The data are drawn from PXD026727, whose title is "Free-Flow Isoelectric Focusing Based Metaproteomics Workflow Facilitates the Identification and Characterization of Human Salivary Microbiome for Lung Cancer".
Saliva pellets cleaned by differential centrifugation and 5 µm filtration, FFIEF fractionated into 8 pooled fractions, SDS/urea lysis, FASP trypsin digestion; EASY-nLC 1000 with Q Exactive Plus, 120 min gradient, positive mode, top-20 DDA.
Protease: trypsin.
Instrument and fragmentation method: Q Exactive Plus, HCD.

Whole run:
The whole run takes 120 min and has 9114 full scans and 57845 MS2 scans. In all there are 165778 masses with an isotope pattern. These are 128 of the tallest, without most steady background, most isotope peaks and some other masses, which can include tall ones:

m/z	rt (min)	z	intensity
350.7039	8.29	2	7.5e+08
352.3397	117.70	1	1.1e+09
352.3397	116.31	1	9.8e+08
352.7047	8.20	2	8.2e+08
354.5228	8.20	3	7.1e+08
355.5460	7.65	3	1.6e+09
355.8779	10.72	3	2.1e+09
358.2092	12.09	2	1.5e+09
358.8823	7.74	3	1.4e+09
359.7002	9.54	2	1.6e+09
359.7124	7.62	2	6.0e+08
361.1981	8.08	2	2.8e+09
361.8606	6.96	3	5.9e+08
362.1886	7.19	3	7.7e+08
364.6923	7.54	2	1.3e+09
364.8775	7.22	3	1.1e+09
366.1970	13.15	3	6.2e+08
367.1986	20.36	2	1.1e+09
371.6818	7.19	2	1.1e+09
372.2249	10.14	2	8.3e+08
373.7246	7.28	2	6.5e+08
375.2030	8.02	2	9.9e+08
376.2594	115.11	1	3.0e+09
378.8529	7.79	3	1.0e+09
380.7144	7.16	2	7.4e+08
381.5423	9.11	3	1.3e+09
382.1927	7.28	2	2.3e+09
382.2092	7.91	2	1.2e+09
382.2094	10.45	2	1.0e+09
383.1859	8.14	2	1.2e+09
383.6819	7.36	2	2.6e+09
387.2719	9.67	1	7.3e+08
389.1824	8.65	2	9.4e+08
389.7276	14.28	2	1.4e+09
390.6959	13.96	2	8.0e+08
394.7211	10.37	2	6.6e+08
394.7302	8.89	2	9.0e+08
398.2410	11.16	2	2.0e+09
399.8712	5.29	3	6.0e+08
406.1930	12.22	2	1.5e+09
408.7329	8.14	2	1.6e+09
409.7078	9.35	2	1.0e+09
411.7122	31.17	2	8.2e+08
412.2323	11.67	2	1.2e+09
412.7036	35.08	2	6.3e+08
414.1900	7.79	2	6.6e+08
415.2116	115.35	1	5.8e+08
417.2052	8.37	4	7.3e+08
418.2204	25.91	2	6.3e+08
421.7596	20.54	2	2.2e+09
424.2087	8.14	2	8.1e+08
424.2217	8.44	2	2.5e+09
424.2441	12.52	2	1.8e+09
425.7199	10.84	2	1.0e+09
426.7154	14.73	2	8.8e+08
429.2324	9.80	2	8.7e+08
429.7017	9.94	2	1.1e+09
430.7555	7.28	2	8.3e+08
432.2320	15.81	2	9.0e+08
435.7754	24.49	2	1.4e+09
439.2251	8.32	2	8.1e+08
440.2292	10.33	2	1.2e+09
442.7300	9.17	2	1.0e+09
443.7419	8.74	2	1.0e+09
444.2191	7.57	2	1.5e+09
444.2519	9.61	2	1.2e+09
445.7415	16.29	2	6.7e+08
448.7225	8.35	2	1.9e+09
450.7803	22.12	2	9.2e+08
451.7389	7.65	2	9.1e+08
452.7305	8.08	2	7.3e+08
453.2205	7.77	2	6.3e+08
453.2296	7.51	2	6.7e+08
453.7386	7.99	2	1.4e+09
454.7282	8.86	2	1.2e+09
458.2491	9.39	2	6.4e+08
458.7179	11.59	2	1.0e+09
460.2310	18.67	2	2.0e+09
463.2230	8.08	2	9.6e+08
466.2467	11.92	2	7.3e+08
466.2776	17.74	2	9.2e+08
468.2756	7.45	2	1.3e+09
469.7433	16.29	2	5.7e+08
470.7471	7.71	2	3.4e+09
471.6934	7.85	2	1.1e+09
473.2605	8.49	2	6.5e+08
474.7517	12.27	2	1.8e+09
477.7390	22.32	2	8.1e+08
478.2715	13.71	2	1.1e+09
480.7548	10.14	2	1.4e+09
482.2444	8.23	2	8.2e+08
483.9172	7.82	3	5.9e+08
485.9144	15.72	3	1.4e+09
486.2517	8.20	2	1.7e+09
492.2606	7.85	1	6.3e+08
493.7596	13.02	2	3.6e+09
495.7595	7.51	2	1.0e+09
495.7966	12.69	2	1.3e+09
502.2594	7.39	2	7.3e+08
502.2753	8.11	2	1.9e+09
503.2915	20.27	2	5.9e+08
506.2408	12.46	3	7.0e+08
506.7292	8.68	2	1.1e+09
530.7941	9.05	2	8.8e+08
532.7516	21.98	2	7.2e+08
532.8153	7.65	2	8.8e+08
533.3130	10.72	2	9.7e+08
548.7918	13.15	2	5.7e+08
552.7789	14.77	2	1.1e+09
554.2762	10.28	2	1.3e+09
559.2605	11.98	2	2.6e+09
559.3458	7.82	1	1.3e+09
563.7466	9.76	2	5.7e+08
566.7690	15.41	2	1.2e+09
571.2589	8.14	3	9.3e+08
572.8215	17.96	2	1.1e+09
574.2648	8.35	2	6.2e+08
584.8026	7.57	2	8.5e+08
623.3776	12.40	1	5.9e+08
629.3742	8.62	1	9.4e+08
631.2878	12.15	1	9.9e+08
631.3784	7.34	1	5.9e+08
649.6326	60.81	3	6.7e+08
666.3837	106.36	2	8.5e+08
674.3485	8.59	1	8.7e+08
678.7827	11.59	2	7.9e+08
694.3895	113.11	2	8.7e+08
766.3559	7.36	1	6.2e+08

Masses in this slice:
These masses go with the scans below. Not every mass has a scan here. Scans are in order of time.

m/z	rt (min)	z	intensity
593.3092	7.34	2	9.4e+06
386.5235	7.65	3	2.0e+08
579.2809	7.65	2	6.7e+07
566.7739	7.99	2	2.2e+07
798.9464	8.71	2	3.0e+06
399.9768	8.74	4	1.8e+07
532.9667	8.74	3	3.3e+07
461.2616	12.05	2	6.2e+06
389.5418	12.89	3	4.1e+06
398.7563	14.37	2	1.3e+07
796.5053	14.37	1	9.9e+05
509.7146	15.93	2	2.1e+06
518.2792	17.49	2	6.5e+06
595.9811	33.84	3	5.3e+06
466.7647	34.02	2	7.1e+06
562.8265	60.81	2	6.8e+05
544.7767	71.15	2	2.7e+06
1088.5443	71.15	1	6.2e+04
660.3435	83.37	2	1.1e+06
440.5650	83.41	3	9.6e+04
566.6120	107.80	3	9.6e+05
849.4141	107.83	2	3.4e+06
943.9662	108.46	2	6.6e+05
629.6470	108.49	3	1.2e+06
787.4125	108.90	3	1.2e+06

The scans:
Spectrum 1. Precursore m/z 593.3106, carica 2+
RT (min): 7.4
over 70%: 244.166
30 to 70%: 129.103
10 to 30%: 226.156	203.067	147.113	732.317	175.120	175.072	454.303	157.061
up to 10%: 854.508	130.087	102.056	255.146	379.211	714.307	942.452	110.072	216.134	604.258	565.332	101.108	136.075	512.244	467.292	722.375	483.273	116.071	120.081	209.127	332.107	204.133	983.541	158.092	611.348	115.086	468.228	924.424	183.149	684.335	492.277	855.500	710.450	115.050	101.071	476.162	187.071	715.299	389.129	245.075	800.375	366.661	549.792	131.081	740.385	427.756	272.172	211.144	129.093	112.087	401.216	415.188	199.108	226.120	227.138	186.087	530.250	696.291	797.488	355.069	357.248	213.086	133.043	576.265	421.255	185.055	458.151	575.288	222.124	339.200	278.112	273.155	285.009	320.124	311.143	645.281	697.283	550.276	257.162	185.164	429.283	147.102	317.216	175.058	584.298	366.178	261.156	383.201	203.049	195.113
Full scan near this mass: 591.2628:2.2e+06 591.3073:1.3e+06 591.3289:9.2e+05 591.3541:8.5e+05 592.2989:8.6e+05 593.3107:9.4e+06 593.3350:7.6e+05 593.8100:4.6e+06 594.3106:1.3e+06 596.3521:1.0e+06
Peak assignments: 101.071 [immonium Q]; 101.108 [immonium K]; 102.056 [immonium E]; 129.103 [y1-H2O]; 130.087 [y1-NH3]; 147.113 [y1]; 175.072 [a2]; 183.149 [int PL-CO]; 185.055 [b2-H2O]; 187.071 [int EG]; 203.067 [b2]; 211.144 [int PL]; 216.134 [int SK]; 226.120 [int QP]; 226.156 [y2-H2O]; 227.138 [y2-NH3]; 244.166 [y2]; 245.075 [int DE]; 255.146 [int GSK-H2O]; 257.162 [int KQ]; 273.155 [int GSK]; 332.107 [b3]; 339.200 [int QPL]; 357.248 [y3]; 366.661 [b7^2]; 389.129 [b4]; 401.216 [int GSKQ]; 415.188 [b8^2]; 427.756 [y8^2]; 454.303 [y4]; 458.151 [b5-H2O]; 467.292 [int KQPL]; 476.162 [b5]; 483.273 [y9-H2O^2]; 492.277 [y9^2]; 549.792 [y10^2]; 565.332 [y5-NH3]; 576.265 [a6]; 584.298 [prec-H2O^2]; 604.258 [b6]; 710.450 [y6]; 714.307 [b7-H2O]; 715.299 [b7-NH3]; 732.317 [b7]; 797.488 [y7]; 854.508 [y8]; 855.500 [y8 isotope]; 924.424 [b9-H2O]; 942.452 [b9]; 983.541 [y9]
Suggested sequence: SDEGSKQPLPK
Probability correct: 0.99

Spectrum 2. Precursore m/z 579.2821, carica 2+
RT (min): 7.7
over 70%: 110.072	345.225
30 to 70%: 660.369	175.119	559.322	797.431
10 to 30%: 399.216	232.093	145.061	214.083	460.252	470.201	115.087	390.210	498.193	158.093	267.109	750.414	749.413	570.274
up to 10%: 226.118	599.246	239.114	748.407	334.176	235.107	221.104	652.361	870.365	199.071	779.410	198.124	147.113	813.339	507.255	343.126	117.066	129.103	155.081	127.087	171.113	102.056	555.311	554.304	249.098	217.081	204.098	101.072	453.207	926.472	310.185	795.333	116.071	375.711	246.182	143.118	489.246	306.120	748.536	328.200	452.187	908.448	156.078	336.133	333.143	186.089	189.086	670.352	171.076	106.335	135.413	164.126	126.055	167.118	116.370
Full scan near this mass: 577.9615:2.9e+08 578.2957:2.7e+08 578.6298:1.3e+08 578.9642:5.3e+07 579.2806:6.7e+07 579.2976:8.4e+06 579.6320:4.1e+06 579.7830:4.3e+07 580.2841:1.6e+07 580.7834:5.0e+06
Peak assignments: 102.056 [immonium E]; 110.072 [immonium H]; 117.066 [a2]; 143.118 [int GI-CO]; 145.061 [b2]; 158.093 [y1-NH3]; 171.113 [int GI]; 175.119 [y1]; 189.086 [int SE-CO]; 199.071 [int SE-H2O]; 204.098 [a3]; 214.083 [b3-H2O]; 217.081 [int SE]; 221.104 [int HT-H2O]; 232.093 [b3]; 239.114 [int HT]; 249.098 [int EH-H2O]; 267.109 [int EH]; 328.200 [y3-NH3]; 343.126 [b4-H2O]; 345.225 [y3]; 390.210 [y7-H2O^2]; 399.216 [y7^2]; 453.207 [int HTVD]; 460.252 [y4]; 470.201 [a5]; 498.193 [b5]; 507.255 [y9^2]; 559.322 [y5]; 570.274 [prec-H2O^2]; 599.246 [b6]; 660.369 [y6]; 779.410 [y7-H2O]; 795.333 [b8-H2O]; 797.431 [y7]; 813.339 [b8]; 870.365 [b9]; 926.472 [y8]
Suggested sequence: SGSEHTVDGIR
Probability correct: 0.99

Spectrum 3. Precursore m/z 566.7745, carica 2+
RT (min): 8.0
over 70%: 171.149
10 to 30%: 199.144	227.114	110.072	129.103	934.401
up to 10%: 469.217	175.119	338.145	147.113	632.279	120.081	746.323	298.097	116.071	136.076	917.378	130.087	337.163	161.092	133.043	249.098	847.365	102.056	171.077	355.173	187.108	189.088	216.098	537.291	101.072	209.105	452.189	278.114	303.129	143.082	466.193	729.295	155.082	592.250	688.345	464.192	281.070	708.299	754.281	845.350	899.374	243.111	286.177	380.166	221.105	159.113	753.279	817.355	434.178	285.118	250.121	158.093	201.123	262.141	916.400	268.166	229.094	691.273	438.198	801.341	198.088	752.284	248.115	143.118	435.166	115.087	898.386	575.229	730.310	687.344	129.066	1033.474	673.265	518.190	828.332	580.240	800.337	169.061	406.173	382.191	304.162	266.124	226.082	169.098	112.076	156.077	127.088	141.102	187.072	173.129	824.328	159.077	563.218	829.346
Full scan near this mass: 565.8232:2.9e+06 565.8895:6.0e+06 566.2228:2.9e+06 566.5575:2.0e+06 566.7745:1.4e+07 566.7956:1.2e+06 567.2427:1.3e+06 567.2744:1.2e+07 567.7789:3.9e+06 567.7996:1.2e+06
Peak assignments: 101.072 [immonium Q]; 110.072 [immonium H]; 136.076 [immonium Y]; 159.113 [int VS-CO]; 161.092 [int ST-CO]; 169.098 [int VS-H2O]; 171.077 [int ST-H2O]; 171.149 [a2]; 187.108 [int VS]; 189.088 [int ST]; 198.088 [int TN-H2O]; 199.144 [b2]; 209.105 [y2-H2O]; 216.098 [int TN]; 227.114 [y2]; 243.111 [int NQ]; 250.121 [int NY-CO]; 266.124 [int QH]; 268.166 [b3-H2O]; 278.114 [int NY]; 285.118 [int STN-H2O]; 286.177 [b3]; 303.129 [int STN]; 337.163 [y3-H2O]; 338.145 [y3-NH3]; 355.173 [y3]; 380.166 [int NQH]; 406.173 [int YNQ]; 452.189 [y4-NH3]; 466.193 [int STNY]; 469.217 [y4]; 632.279 [y5]; 729.295 [y6-NH3]; 730.310 [y6-NH3 isotope]; 746.323 [y6]; 847.365 [y7]; 916.400 [y8-H2O]; 917.378 [y8-NH3]; 934.401 [y8]; 1033.474 [y9]
Suggested sequence: VVSTNYNQHA
Probability correct: 0.99

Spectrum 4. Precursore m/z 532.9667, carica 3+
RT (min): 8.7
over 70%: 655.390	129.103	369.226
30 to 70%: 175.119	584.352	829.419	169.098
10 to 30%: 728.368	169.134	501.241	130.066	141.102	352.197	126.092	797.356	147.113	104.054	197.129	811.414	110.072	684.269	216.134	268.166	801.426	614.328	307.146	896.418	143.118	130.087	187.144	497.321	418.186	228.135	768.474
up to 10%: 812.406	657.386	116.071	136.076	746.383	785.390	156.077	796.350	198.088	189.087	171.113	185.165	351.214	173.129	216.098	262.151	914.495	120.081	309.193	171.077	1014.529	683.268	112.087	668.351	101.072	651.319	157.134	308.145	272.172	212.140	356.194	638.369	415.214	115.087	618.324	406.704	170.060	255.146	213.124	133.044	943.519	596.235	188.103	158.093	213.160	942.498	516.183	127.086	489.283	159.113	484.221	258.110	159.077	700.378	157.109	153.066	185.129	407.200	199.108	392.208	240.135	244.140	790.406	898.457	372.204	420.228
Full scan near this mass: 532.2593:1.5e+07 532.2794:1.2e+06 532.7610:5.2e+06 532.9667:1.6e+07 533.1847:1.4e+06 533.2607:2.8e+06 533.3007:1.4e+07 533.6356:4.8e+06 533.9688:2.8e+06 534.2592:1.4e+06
Peak assignments: 101.072 [immonium Q]; 112.087 [immonium R-NH3]; 157.109 [y1-H2O]; 158.093 [y1-NH3]; 175.119 [y1]; 244.140 [b2]; 255.146 [y2-NH3]; 272.172 [y2]; 351.214 [y3-H2O]; 352.197 [y3-NH3]; 369.226 [y3]; 372.204 [b3]; 406.704 [b7-NH3^2]; 407.200 [b7-NH3^2 isotope]; 415.214 [b7^2]; 484.221 [b4-NH3]; 497.321 [y4]; 501.241 [b4]; 584.352 [y5]; 614.328 [b5]; 638.369 [y6-NH3]; 655.390 [y6]; 700.378 [a6]; 728.368 [b6]; 768.474 [y7]; 801.426 [a7]; 811.414 [b7-H2O]; 812.406 [b7-H2O isotope]; 829.419 [b7]; 914.495 [a8]; 942.498 [b8]
Suggested sequence: SRQELNTIASKPPR
Probability correct: 0.99

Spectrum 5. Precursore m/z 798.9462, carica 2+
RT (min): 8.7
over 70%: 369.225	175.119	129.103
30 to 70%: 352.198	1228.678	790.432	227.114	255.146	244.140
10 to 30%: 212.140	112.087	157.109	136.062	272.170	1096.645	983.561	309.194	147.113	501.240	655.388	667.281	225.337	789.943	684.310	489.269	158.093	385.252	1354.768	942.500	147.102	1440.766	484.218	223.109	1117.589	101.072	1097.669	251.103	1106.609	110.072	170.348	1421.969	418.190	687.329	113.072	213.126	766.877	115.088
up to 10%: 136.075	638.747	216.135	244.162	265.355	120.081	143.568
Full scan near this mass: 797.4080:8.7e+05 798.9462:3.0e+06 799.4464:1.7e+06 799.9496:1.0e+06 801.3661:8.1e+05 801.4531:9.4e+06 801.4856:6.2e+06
Same neutral mass as scan 4, at another charge and at about the same time. Recurring here: that scan's b2, b4, b8, y1, y2, y3 and y6.
Peak assignments: 101.072 [immonium Q]; 112.087 [immonium R-NH3]; 157.109 [y1-H2O]; 158.093 [y1-NH3]; 175.119 [y1]; 216.135 [int SK]; 227.114 [b2-NH3]; 244.140 [b2]; 255.146 [y2-NH3]; 272.170 [y2]; 352.198 [y3-NH3]; 369.225 [y3]; 484.218 [b4-NH3]; 501.240 [b4]; 655.388 [y6]; 789.943 [prec-H2O^2]; 790.432 [prec-NH3^2]; 942.500 [b8]; 983.561 [y9]; 1096.645 [y10]
Suggested sequence: SRQELNTIASKPPR
Probability correct: 0.99

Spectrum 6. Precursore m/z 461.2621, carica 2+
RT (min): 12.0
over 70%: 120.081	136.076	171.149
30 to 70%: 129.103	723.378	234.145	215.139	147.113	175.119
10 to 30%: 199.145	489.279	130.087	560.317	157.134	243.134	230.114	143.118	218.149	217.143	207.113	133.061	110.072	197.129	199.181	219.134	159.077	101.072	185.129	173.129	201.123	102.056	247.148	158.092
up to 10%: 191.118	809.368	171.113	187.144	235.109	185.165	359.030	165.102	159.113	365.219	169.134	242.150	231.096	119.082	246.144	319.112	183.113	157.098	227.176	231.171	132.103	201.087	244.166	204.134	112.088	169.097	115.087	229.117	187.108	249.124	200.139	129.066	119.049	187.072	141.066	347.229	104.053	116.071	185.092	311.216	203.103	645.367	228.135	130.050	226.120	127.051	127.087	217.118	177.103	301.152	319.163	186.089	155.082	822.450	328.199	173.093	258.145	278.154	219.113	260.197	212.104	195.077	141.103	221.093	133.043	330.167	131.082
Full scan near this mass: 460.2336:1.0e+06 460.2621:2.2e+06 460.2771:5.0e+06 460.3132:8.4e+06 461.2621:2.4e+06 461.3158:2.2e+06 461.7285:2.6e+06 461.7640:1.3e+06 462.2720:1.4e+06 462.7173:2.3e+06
Peak assignments: 112.088 [immonium R-NH3]; 136.076 [immonium Y]; 158.092 [y1-NH3]; 171.149 [a2]; 175.119 [y1]; 199.145 [b2]; 258.145 [int SGL]; 328.199 [y3-NH3]; 489.279 [y5]; 560.317 [y6]; 723.378 [y7]; 822.450 [y8]
Suggested sequence: VVYAGSGLR
Probability correct: 0.99

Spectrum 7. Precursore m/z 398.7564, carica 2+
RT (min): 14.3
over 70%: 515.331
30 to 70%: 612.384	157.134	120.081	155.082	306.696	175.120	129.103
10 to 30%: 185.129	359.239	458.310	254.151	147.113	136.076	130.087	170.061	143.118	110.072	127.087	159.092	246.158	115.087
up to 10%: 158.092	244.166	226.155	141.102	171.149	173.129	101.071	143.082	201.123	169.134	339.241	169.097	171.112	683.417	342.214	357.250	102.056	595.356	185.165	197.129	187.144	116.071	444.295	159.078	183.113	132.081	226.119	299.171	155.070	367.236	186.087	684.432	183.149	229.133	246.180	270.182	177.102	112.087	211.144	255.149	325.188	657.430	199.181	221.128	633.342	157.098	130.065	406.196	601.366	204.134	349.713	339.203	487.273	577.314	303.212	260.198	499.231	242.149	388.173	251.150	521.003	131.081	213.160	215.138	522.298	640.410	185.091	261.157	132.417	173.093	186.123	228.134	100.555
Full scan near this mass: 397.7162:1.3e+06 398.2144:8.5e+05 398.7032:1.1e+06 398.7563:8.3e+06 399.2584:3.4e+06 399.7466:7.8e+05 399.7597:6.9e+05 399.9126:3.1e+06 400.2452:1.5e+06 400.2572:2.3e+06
Peak assignments: 112.087 [immonium R-NH3]; 127.087 [int PG-CO]; 129.103 [int GV-CO]; 141.102 [int AP-CO]; 155.082 [int PG]; 157.098 [int GV]; 157.134 [a2]; 158.092 [y1-NH3]; 169.097 [int AP]; 175.120 [y1]; 185.129 [b2]; 185.165 [int VI-CO]; 213.160 [int VI]; 226.119 [int APG]; 229.133 [y2-NH3]; 246.158 [y2]; 254.151 [int PGV]; 255.149 [int PGV isotope]; 270.182 [int GVI]; 306.696 [y6^2]; 325.188 [int APGV]; 339.203 [b4]; 342.214 [y7^2]; 359.239 [y3]; 367.236 [int PGVI]; 458.310 [y4]; 515.331 [y5]; 595.356 [y6-NH3]; 612.384 [y6]; 683.417 [y7]
Suggested sequence: IAPGVIAR
Probability correct: 0.99

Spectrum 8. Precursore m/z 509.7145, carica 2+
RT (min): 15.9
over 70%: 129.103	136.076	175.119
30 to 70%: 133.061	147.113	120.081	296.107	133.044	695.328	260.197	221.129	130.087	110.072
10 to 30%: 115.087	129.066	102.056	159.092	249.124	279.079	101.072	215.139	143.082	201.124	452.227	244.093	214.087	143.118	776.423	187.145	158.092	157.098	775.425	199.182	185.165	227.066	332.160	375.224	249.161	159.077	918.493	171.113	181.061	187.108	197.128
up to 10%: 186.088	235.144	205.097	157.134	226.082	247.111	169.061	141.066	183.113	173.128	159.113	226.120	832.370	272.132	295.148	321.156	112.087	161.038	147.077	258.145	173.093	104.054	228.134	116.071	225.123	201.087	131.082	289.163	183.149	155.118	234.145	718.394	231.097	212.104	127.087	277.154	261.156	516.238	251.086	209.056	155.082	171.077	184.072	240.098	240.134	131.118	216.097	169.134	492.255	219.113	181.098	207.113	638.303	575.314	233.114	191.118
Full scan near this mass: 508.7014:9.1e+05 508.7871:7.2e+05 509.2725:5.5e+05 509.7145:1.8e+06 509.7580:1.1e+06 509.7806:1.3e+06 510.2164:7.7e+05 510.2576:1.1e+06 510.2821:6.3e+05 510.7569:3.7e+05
Peak assignments: 112.087 [immonium R-NH3]; 133.044 [a1]; 136.076 [immonium Y]; 158.092 [y1-NH3]; 159.092 [immonium W]; 175.119 [y1]; 289.163 [y2]; 296.107 [a2]; 452.227 [y3]; 638.303 [y4]; 695.328 [y5]
Suggested sequence: C[+57.0215]YGWYNR
Probability correct: 0.99

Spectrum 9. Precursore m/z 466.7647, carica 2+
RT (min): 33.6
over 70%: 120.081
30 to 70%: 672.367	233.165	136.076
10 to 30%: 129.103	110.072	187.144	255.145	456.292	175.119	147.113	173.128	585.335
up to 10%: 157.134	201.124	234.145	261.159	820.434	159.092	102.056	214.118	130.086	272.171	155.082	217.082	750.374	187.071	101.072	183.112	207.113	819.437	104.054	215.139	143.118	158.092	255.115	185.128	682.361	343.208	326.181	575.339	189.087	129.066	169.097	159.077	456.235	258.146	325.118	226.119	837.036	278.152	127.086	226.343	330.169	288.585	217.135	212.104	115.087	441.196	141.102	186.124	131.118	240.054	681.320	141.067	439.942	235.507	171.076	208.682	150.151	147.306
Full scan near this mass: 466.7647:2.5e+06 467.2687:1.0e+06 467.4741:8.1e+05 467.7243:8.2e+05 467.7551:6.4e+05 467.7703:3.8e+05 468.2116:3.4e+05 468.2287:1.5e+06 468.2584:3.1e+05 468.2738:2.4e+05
Peak assignments: 102.056 [immonium E]; 120.081 [immonium F]; 141.102 [int AP-CO]; 157.134 [int LA-CO]; 158.092 [y1-NH3]; 169.097 [int AP]; 175.119 [y1]; 185.128 [int LA]; 189.087 [int SE-CO]; 217.082 [int SE]; 233.165 [a2]; 255.145 [y2-NH3]; 261.159 [b2]; 272.171 [y2]; 326.181 [y3-NH3]; 330.169 [int SEL]; 343.208 [y3]; 456.292 [y4]; 585.335 [y5]; 672.367 [y6]; 819.437 [y7]
Suggested sequence: LFSELAPR
Probability correct: 0.99

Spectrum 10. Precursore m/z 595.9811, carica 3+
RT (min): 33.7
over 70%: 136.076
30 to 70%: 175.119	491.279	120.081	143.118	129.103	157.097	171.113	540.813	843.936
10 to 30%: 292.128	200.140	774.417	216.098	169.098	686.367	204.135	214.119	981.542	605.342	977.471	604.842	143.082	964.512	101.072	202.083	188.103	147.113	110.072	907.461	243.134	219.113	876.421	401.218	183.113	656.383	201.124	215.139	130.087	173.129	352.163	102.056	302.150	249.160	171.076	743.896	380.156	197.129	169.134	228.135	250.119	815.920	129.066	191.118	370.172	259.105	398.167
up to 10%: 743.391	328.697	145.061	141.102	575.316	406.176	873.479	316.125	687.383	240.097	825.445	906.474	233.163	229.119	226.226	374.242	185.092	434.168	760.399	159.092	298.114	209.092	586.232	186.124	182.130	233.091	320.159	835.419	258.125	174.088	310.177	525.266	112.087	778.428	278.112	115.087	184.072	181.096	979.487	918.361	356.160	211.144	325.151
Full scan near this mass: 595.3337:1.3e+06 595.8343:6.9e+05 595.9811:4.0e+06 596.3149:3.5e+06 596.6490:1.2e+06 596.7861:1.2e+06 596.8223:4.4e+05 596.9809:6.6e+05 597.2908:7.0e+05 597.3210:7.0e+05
Peak assignments: 101.072 [immonium Q]; 102.056 [immonium E]; 112.087 [immonium R-NH3]; 129.103 [a2]; 136.076 [immonium Y]; 157.097 [b2]; 175.119 [y1]; 184.072 [int GGS-H2O]; 186.124 [a3]; 202.083 [int GGS]; 214.119 [b3]; 259.105 [int GSN]; 316.125 [int GGSN]; 328.697 [y5^2]; 398.167 [b5-NH3]; 401.218 [y3]; 406.176 [int NYQ]; 491.279 [y8^2]; 540.813 [y9^2]; 604.842 [y10^2]; 605.342 [y10^2 isotope]; 656.383 [y5]; 686.367 [y11^2]; 743.391 [y12^2]; 743.896 [y12^2 isotope]; 835.419 [y15-NH3^2]; 843.936 [y15^2]; 964.512 [y8-NH3]; 981.542 [y8]
Suggested sequence: VGGSNYQVPVEVRPER
Probability correct: 0.99

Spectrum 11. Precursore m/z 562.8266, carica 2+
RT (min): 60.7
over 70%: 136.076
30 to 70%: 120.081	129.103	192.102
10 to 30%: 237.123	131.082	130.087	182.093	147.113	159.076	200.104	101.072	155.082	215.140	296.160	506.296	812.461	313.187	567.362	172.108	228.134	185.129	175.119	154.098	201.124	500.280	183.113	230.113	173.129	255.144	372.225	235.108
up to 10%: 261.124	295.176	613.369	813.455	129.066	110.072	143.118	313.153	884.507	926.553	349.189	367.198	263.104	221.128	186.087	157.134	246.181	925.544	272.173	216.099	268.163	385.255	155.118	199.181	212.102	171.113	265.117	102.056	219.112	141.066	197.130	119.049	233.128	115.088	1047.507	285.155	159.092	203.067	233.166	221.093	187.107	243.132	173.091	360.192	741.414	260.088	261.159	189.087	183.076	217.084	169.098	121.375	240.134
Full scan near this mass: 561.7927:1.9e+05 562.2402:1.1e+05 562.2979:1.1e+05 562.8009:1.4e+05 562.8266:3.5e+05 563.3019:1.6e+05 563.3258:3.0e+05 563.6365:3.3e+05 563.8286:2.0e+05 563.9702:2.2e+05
Peak assignments: 101.072 [immonium Q]; 172.108 [a2]; 175.119 [y1]; 182.093 [b2-H2O]; 183.076 [b2-NH3]; 200.104 [b2]; 255.144 [y2-NH3]; 272.173 [y2]; 295.176 [b3-H2O]; 296.160 [b3-NH3]; 313.187 [b3]; 367.198 [b4-NH3]; 385.255 [y3]; 500.280 [y4]; 741.414 [y7]; 812.461 [y8]; 813.455 [y8 isotope]; 925.544 [y9]; 926.553 [y9 isotope]
Suggested sequence: AQLAALGDLPR
Probability correct: 0.98

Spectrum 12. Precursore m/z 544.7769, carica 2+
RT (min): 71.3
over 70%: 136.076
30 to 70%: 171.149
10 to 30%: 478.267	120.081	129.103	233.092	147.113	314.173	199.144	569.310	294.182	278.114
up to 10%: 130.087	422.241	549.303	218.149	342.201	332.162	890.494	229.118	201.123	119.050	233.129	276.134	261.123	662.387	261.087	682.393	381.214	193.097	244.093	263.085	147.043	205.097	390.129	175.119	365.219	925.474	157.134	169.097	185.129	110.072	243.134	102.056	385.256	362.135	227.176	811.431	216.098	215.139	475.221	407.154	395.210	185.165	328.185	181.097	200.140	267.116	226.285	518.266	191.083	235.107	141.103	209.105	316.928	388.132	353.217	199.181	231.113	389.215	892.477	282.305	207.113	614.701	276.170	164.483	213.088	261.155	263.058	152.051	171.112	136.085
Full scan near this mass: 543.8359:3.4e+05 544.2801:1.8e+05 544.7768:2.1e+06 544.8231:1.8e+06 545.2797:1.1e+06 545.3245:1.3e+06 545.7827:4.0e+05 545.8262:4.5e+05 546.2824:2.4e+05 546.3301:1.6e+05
Peak assignments: 102.056 [immonium E]; 120.081 [immonium F]; 129.103 [y1-H2O]; 130.087 [y1-NH3]; 136.076 [immonium Y]; 147.113 [y1]; 261.087 [b2-NH3]; 276.134 [int FGA]; 276.170 [y2-H2O]; 278.114 [b2]; 294.182 [y2]; 365.219 [y3]; 389.215 [int LFGA]; 390.129 [b3-NH3]; 407.154 [b3]; 422.241 [y4]; 569.310 [y5]; 682.393 [y6]; 811.431 [y7]; 925.474 [y8]
Suggested sequence: YNELFGAFK
Probability correct: 0.99
Probable co-eluting peptide: VVDLLAPYAK [z=2] - 199.144 [b2]; 218.149 [y2]; 314.173 [b3]; 381.214 [y3]; 478.267 [y4]; 549.303 [y5]; 662.387 [y6]; 890.494 [y8]

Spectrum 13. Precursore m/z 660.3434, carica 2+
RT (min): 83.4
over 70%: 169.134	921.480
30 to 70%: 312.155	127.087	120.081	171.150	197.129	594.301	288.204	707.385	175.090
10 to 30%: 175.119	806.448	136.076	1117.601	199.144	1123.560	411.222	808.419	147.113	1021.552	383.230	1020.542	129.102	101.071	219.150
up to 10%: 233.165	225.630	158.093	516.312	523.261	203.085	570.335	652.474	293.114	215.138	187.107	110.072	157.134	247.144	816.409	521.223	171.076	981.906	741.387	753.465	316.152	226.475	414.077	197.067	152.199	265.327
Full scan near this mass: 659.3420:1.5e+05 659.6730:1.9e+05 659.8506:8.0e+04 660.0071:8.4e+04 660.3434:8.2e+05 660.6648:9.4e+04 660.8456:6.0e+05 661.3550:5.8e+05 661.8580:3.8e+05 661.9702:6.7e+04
Peak assignments: 136.076 [immonium Y]; 158.093 [y1-NH3]; 175.090 [a2]; 175.119 [y1]; 203.085 [b2]; 312.155 [int PVD]; 411.222 [int PVDV]; 523.261 [y4]; 594.301 [y5]; 707.385 [y6]; 806.448 [y7]; 921.480 [y8]; 1020.542 [y9]; 1021.552 [y9 isotope]; 1117.601 [y10]
Suggested sequence: AMPVDVIANAYR
Probability correct: 0.99

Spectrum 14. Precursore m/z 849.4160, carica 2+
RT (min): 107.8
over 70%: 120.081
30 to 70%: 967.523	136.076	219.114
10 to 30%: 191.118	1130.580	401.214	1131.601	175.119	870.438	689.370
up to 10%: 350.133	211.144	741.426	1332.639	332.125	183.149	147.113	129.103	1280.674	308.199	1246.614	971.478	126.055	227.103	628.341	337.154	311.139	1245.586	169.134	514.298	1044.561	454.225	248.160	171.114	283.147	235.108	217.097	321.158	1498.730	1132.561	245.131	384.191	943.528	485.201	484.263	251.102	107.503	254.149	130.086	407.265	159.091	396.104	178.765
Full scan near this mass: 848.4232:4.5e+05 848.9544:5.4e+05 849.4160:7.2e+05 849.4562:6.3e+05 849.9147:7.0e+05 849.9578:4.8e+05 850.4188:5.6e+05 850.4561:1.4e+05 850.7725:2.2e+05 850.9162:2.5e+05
Peak assignments: 120.081 [immonium F]; 136.076 [immonium Y]; 175.119 [y1]; 183.149 [int LP-CO]; 191.118 [a2]; 211.144 [int LP]; 217.097 [int FS-H2O]; 219.114 [b2]; 227.103 [int PE]; 235.108 [int FS]; 332.125 [int FSD-H2O]; 350.133 [int FSD]; 384.191 [y3-NH3]; 401.214 [y3]; 454.225 [int PELN]; 484.263 [y8^2]; 514.298 [y4]; 628.341 [y5]; 741.426 [y6]; 967.523 [y8]; 1130.580 [y9]; 1131.601 [y9 isotope]; 1332.639 [y11]
Suggested sequence: FAFSDYPELNLPER
Probability correct: 0.99

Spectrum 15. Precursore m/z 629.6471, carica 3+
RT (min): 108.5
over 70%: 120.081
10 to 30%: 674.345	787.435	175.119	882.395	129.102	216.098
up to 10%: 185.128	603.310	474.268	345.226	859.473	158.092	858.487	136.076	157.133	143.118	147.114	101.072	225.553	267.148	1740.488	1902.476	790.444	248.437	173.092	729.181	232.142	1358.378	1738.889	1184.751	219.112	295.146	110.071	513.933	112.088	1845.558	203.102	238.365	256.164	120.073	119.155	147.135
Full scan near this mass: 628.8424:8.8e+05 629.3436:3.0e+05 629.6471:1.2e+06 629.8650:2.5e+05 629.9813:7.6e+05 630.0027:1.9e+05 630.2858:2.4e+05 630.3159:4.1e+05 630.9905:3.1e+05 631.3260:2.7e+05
Peak assignments: 101.072 [immonium Q]; 112.088 [immonium R-NH3]; 120.081 [immonium F]; 157.133 [int AL-CO]; 158.092 [y1-NH3]; 175.119 [y1]; 185.128 [int AL]; 216.098 [int SQ]; 219.112 [int AF]; 232.142 [y2]; 256.164 [int ALA]; 345.226 [y3]; 474.268 [y4]; 603.310 [y5]; 674.345 [y6]; 787.435 [y7]; 858.487 [y8]; 882.395 [b9]
Suggested sequence: SPNPESQAAFALAEELGR
Probability correct: 0.99

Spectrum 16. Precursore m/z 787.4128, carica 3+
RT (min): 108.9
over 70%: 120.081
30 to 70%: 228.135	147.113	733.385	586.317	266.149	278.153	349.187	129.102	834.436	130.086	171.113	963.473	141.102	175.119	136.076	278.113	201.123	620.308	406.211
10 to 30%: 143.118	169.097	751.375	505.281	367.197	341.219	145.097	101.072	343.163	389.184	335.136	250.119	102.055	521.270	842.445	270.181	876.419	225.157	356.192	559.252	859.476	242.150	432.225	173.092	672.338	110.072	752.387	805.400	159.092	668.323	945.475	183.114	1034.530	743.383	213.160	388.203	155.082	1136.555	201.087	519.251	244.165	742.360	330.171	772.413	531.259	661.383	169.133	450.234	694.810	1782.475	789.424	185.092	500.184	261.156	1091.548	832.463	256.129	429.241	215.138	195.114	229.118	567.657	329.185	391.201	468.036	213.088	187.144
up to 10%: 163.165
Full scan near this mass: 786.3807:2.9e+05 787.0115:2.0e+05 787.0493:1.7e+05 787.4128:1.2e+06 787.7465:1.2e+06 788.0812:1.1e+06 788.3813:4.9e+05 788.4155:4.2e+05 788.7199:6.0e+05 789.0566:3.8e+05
Peak assignments: 101.072 [a2]; 102.055 [immonium E]; 129.102 [y1-H2O]; 130.086 [y1-NH3]; 136.076 [immonium Y]; 147.113 [y1]; 242.150 [b3]; 266.149 [int APP]; 270.181 [int GLV]; 278.153 [y2]; 330.171 [int TLD]; 335.136 [int NYG]; 341.219 [int GLVA]; 343.163 [int DVQ]; 356.192 [b4]; 367.197 [y6^2]; 388.203 [y3-H2O]; 389.184 [y3-NH3]; 391.201 [int INY]; 406.211 [y3]; 505.281 [y4]; 519.251 [b5]; 559.252 [b6-NH3]; 620.308 [y5]; 672.338 [b7-NH3]; 733.385 [y6]; 742.360 [y14-H2O^2]; 751.375 [y14^2]; 834.436 [y7]; 842.445 [b9-NH3]; 859.476 [b9]; 945.475 [y8-H2O]; 963.473 [y8]; 1034.530 [y9]; 1136.555 [y22-NH3^2]
Suggested sequence: AGINYGLVAPPATTAETLDVQMK
Probability correct: 0.99

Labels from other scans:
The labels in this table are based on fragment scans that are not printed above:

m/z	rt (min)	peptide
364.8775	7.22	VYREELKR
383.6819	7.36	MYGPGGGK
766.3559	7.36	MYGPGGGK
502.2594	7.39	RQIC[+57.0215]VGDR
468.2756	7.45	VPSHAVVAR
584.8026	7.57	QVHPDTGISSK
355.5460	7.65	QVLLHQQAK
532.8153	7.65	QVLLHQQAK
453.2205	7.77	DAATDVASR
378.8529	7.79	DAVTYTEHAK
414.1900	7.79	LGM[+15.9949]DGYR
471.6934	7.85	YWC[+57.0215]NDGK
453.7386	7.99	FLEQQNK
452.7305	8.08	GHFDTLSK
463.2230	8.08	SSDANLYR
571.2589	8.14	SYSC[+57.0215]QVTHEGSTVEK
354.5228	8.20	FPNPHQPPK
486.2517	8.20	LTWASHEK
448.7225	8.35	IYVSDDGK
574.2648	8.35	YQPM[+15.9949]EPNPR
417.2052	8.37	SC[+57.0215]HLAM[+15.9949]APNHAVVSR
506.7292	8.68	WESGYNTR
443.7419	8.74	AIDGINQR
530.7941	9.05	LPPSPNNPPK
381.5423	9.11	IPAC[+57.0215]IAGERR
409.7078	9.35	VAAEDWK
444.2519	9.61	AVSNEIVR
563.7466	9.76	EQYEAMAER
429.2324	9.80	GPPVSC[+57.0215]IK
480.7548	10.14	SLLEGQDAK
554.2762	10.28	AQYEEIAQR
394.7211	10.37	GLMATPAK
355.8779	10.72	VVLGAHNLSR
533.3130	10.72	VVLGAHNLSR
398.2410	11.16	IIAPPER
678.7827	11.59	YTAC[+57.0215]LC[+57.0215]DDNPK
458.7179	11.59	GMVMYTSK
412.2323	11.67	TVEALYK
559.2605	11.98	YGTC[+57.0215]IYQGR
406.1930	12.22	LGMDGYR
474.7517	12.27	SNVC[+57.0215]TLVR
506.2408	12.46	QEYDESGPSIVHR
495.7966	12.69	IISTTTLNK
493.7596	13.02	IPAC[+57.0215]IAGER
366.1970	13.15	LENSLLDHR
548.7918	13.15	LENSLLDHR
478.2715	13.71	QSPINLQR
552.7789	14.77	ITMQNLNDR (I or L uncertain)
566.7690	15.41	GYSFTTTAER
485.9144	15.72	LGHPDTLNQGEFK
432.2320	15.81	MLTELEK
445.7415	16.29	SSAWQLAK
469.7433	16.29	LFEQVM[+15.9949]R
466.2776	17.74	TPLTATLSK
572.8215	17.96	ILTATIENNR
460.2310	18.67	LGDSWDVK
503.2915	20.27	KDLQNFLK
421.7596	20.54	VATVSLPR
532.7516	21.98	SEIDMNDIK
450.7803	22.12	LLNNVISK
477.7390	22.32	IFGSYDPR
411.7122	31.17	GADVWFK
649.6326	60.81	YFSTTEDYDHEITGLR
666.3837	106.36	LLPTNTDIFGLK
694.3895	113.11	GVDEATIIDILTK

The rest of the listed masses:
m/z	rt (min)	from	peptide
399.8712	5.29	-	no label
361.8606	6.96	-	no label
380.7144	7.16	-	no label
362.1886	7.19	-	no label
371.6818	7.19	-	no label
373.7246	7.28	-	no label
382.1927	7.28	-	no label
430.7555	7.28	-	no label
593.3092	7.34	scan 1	SDEGSKQPLPK
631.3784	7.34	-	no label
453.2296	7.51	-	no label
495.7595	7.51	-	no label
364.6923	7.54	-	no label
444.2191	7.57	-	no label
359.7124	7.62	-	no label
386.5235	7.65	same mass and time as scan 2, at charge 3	SGSEHTVDGIR
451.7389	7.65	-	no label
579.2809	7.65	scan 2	SGSEHTVDGIR
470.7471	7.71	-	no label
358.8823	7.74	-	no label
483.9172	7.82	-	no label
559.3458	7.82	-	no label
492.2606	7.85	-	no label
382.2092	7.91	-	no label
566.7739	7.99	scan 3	VVSTNYNQHA
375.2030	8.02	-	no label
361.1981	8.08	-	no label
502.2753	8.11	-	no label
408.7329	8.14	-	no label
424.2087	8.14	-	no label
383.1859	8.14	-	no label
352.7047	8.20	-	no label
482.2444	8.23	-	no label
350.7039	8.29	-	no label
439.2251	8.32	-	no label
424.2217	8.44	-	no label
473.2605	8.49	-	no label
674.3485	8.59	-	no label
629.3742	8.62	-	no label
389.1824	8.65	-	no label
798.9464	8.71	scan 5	SRQELNTIASKPPR
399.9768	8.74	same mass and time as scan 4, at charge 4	SRQELNTIASKPPR
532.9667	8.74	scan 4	SRQELNTIASKPPR
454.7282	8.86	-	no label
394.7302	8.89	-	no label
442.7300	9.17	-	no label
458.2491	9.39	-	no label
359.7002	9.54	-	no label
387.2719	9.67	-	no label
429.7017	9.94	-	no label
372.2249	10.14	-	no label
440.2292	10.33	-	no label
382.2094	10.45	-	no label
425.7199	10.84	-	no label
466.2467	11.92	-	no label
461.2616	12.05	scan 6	VVYAGSGLR
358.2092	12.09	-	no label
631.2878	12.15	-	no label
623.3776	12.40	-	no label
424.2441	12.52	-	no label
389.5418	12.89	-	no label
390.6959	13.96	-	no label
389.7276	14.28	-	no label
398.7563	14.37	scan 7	IAPGVIAR
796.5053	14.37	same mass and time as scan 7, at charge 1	IAPGVIAR
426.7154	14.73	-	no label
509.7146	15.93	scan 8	C[+57.0215]YGWYNR
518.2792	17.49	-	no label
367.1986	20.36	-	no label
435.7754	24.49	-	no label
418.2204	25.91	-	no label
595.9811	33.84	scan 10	VGGSNYQVPVEVRPER
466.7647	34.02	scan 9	LFSELAPR
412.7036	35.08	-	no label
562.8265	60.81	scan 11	AQLAALGDLPR
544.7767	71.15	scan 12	YNELFGAFK
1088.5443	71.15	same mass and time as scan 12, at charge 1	YNELFGAFK
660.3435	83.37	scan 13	AMPVDVIANAYR
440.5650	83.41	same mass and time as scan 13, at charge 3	AMPVDVIANAYR
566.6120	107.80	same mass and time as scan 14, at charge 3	FAFSDYPELNLPER
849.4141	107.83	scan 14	FAFSDYPELNLPER
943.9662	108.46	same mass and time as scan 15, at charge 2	SPNPESQAAFALAEELGR
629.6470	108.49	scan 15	SPNPESQAAFALAEELGR
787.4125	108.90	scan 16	AGINYGLVAPPATTAETLDVQMK
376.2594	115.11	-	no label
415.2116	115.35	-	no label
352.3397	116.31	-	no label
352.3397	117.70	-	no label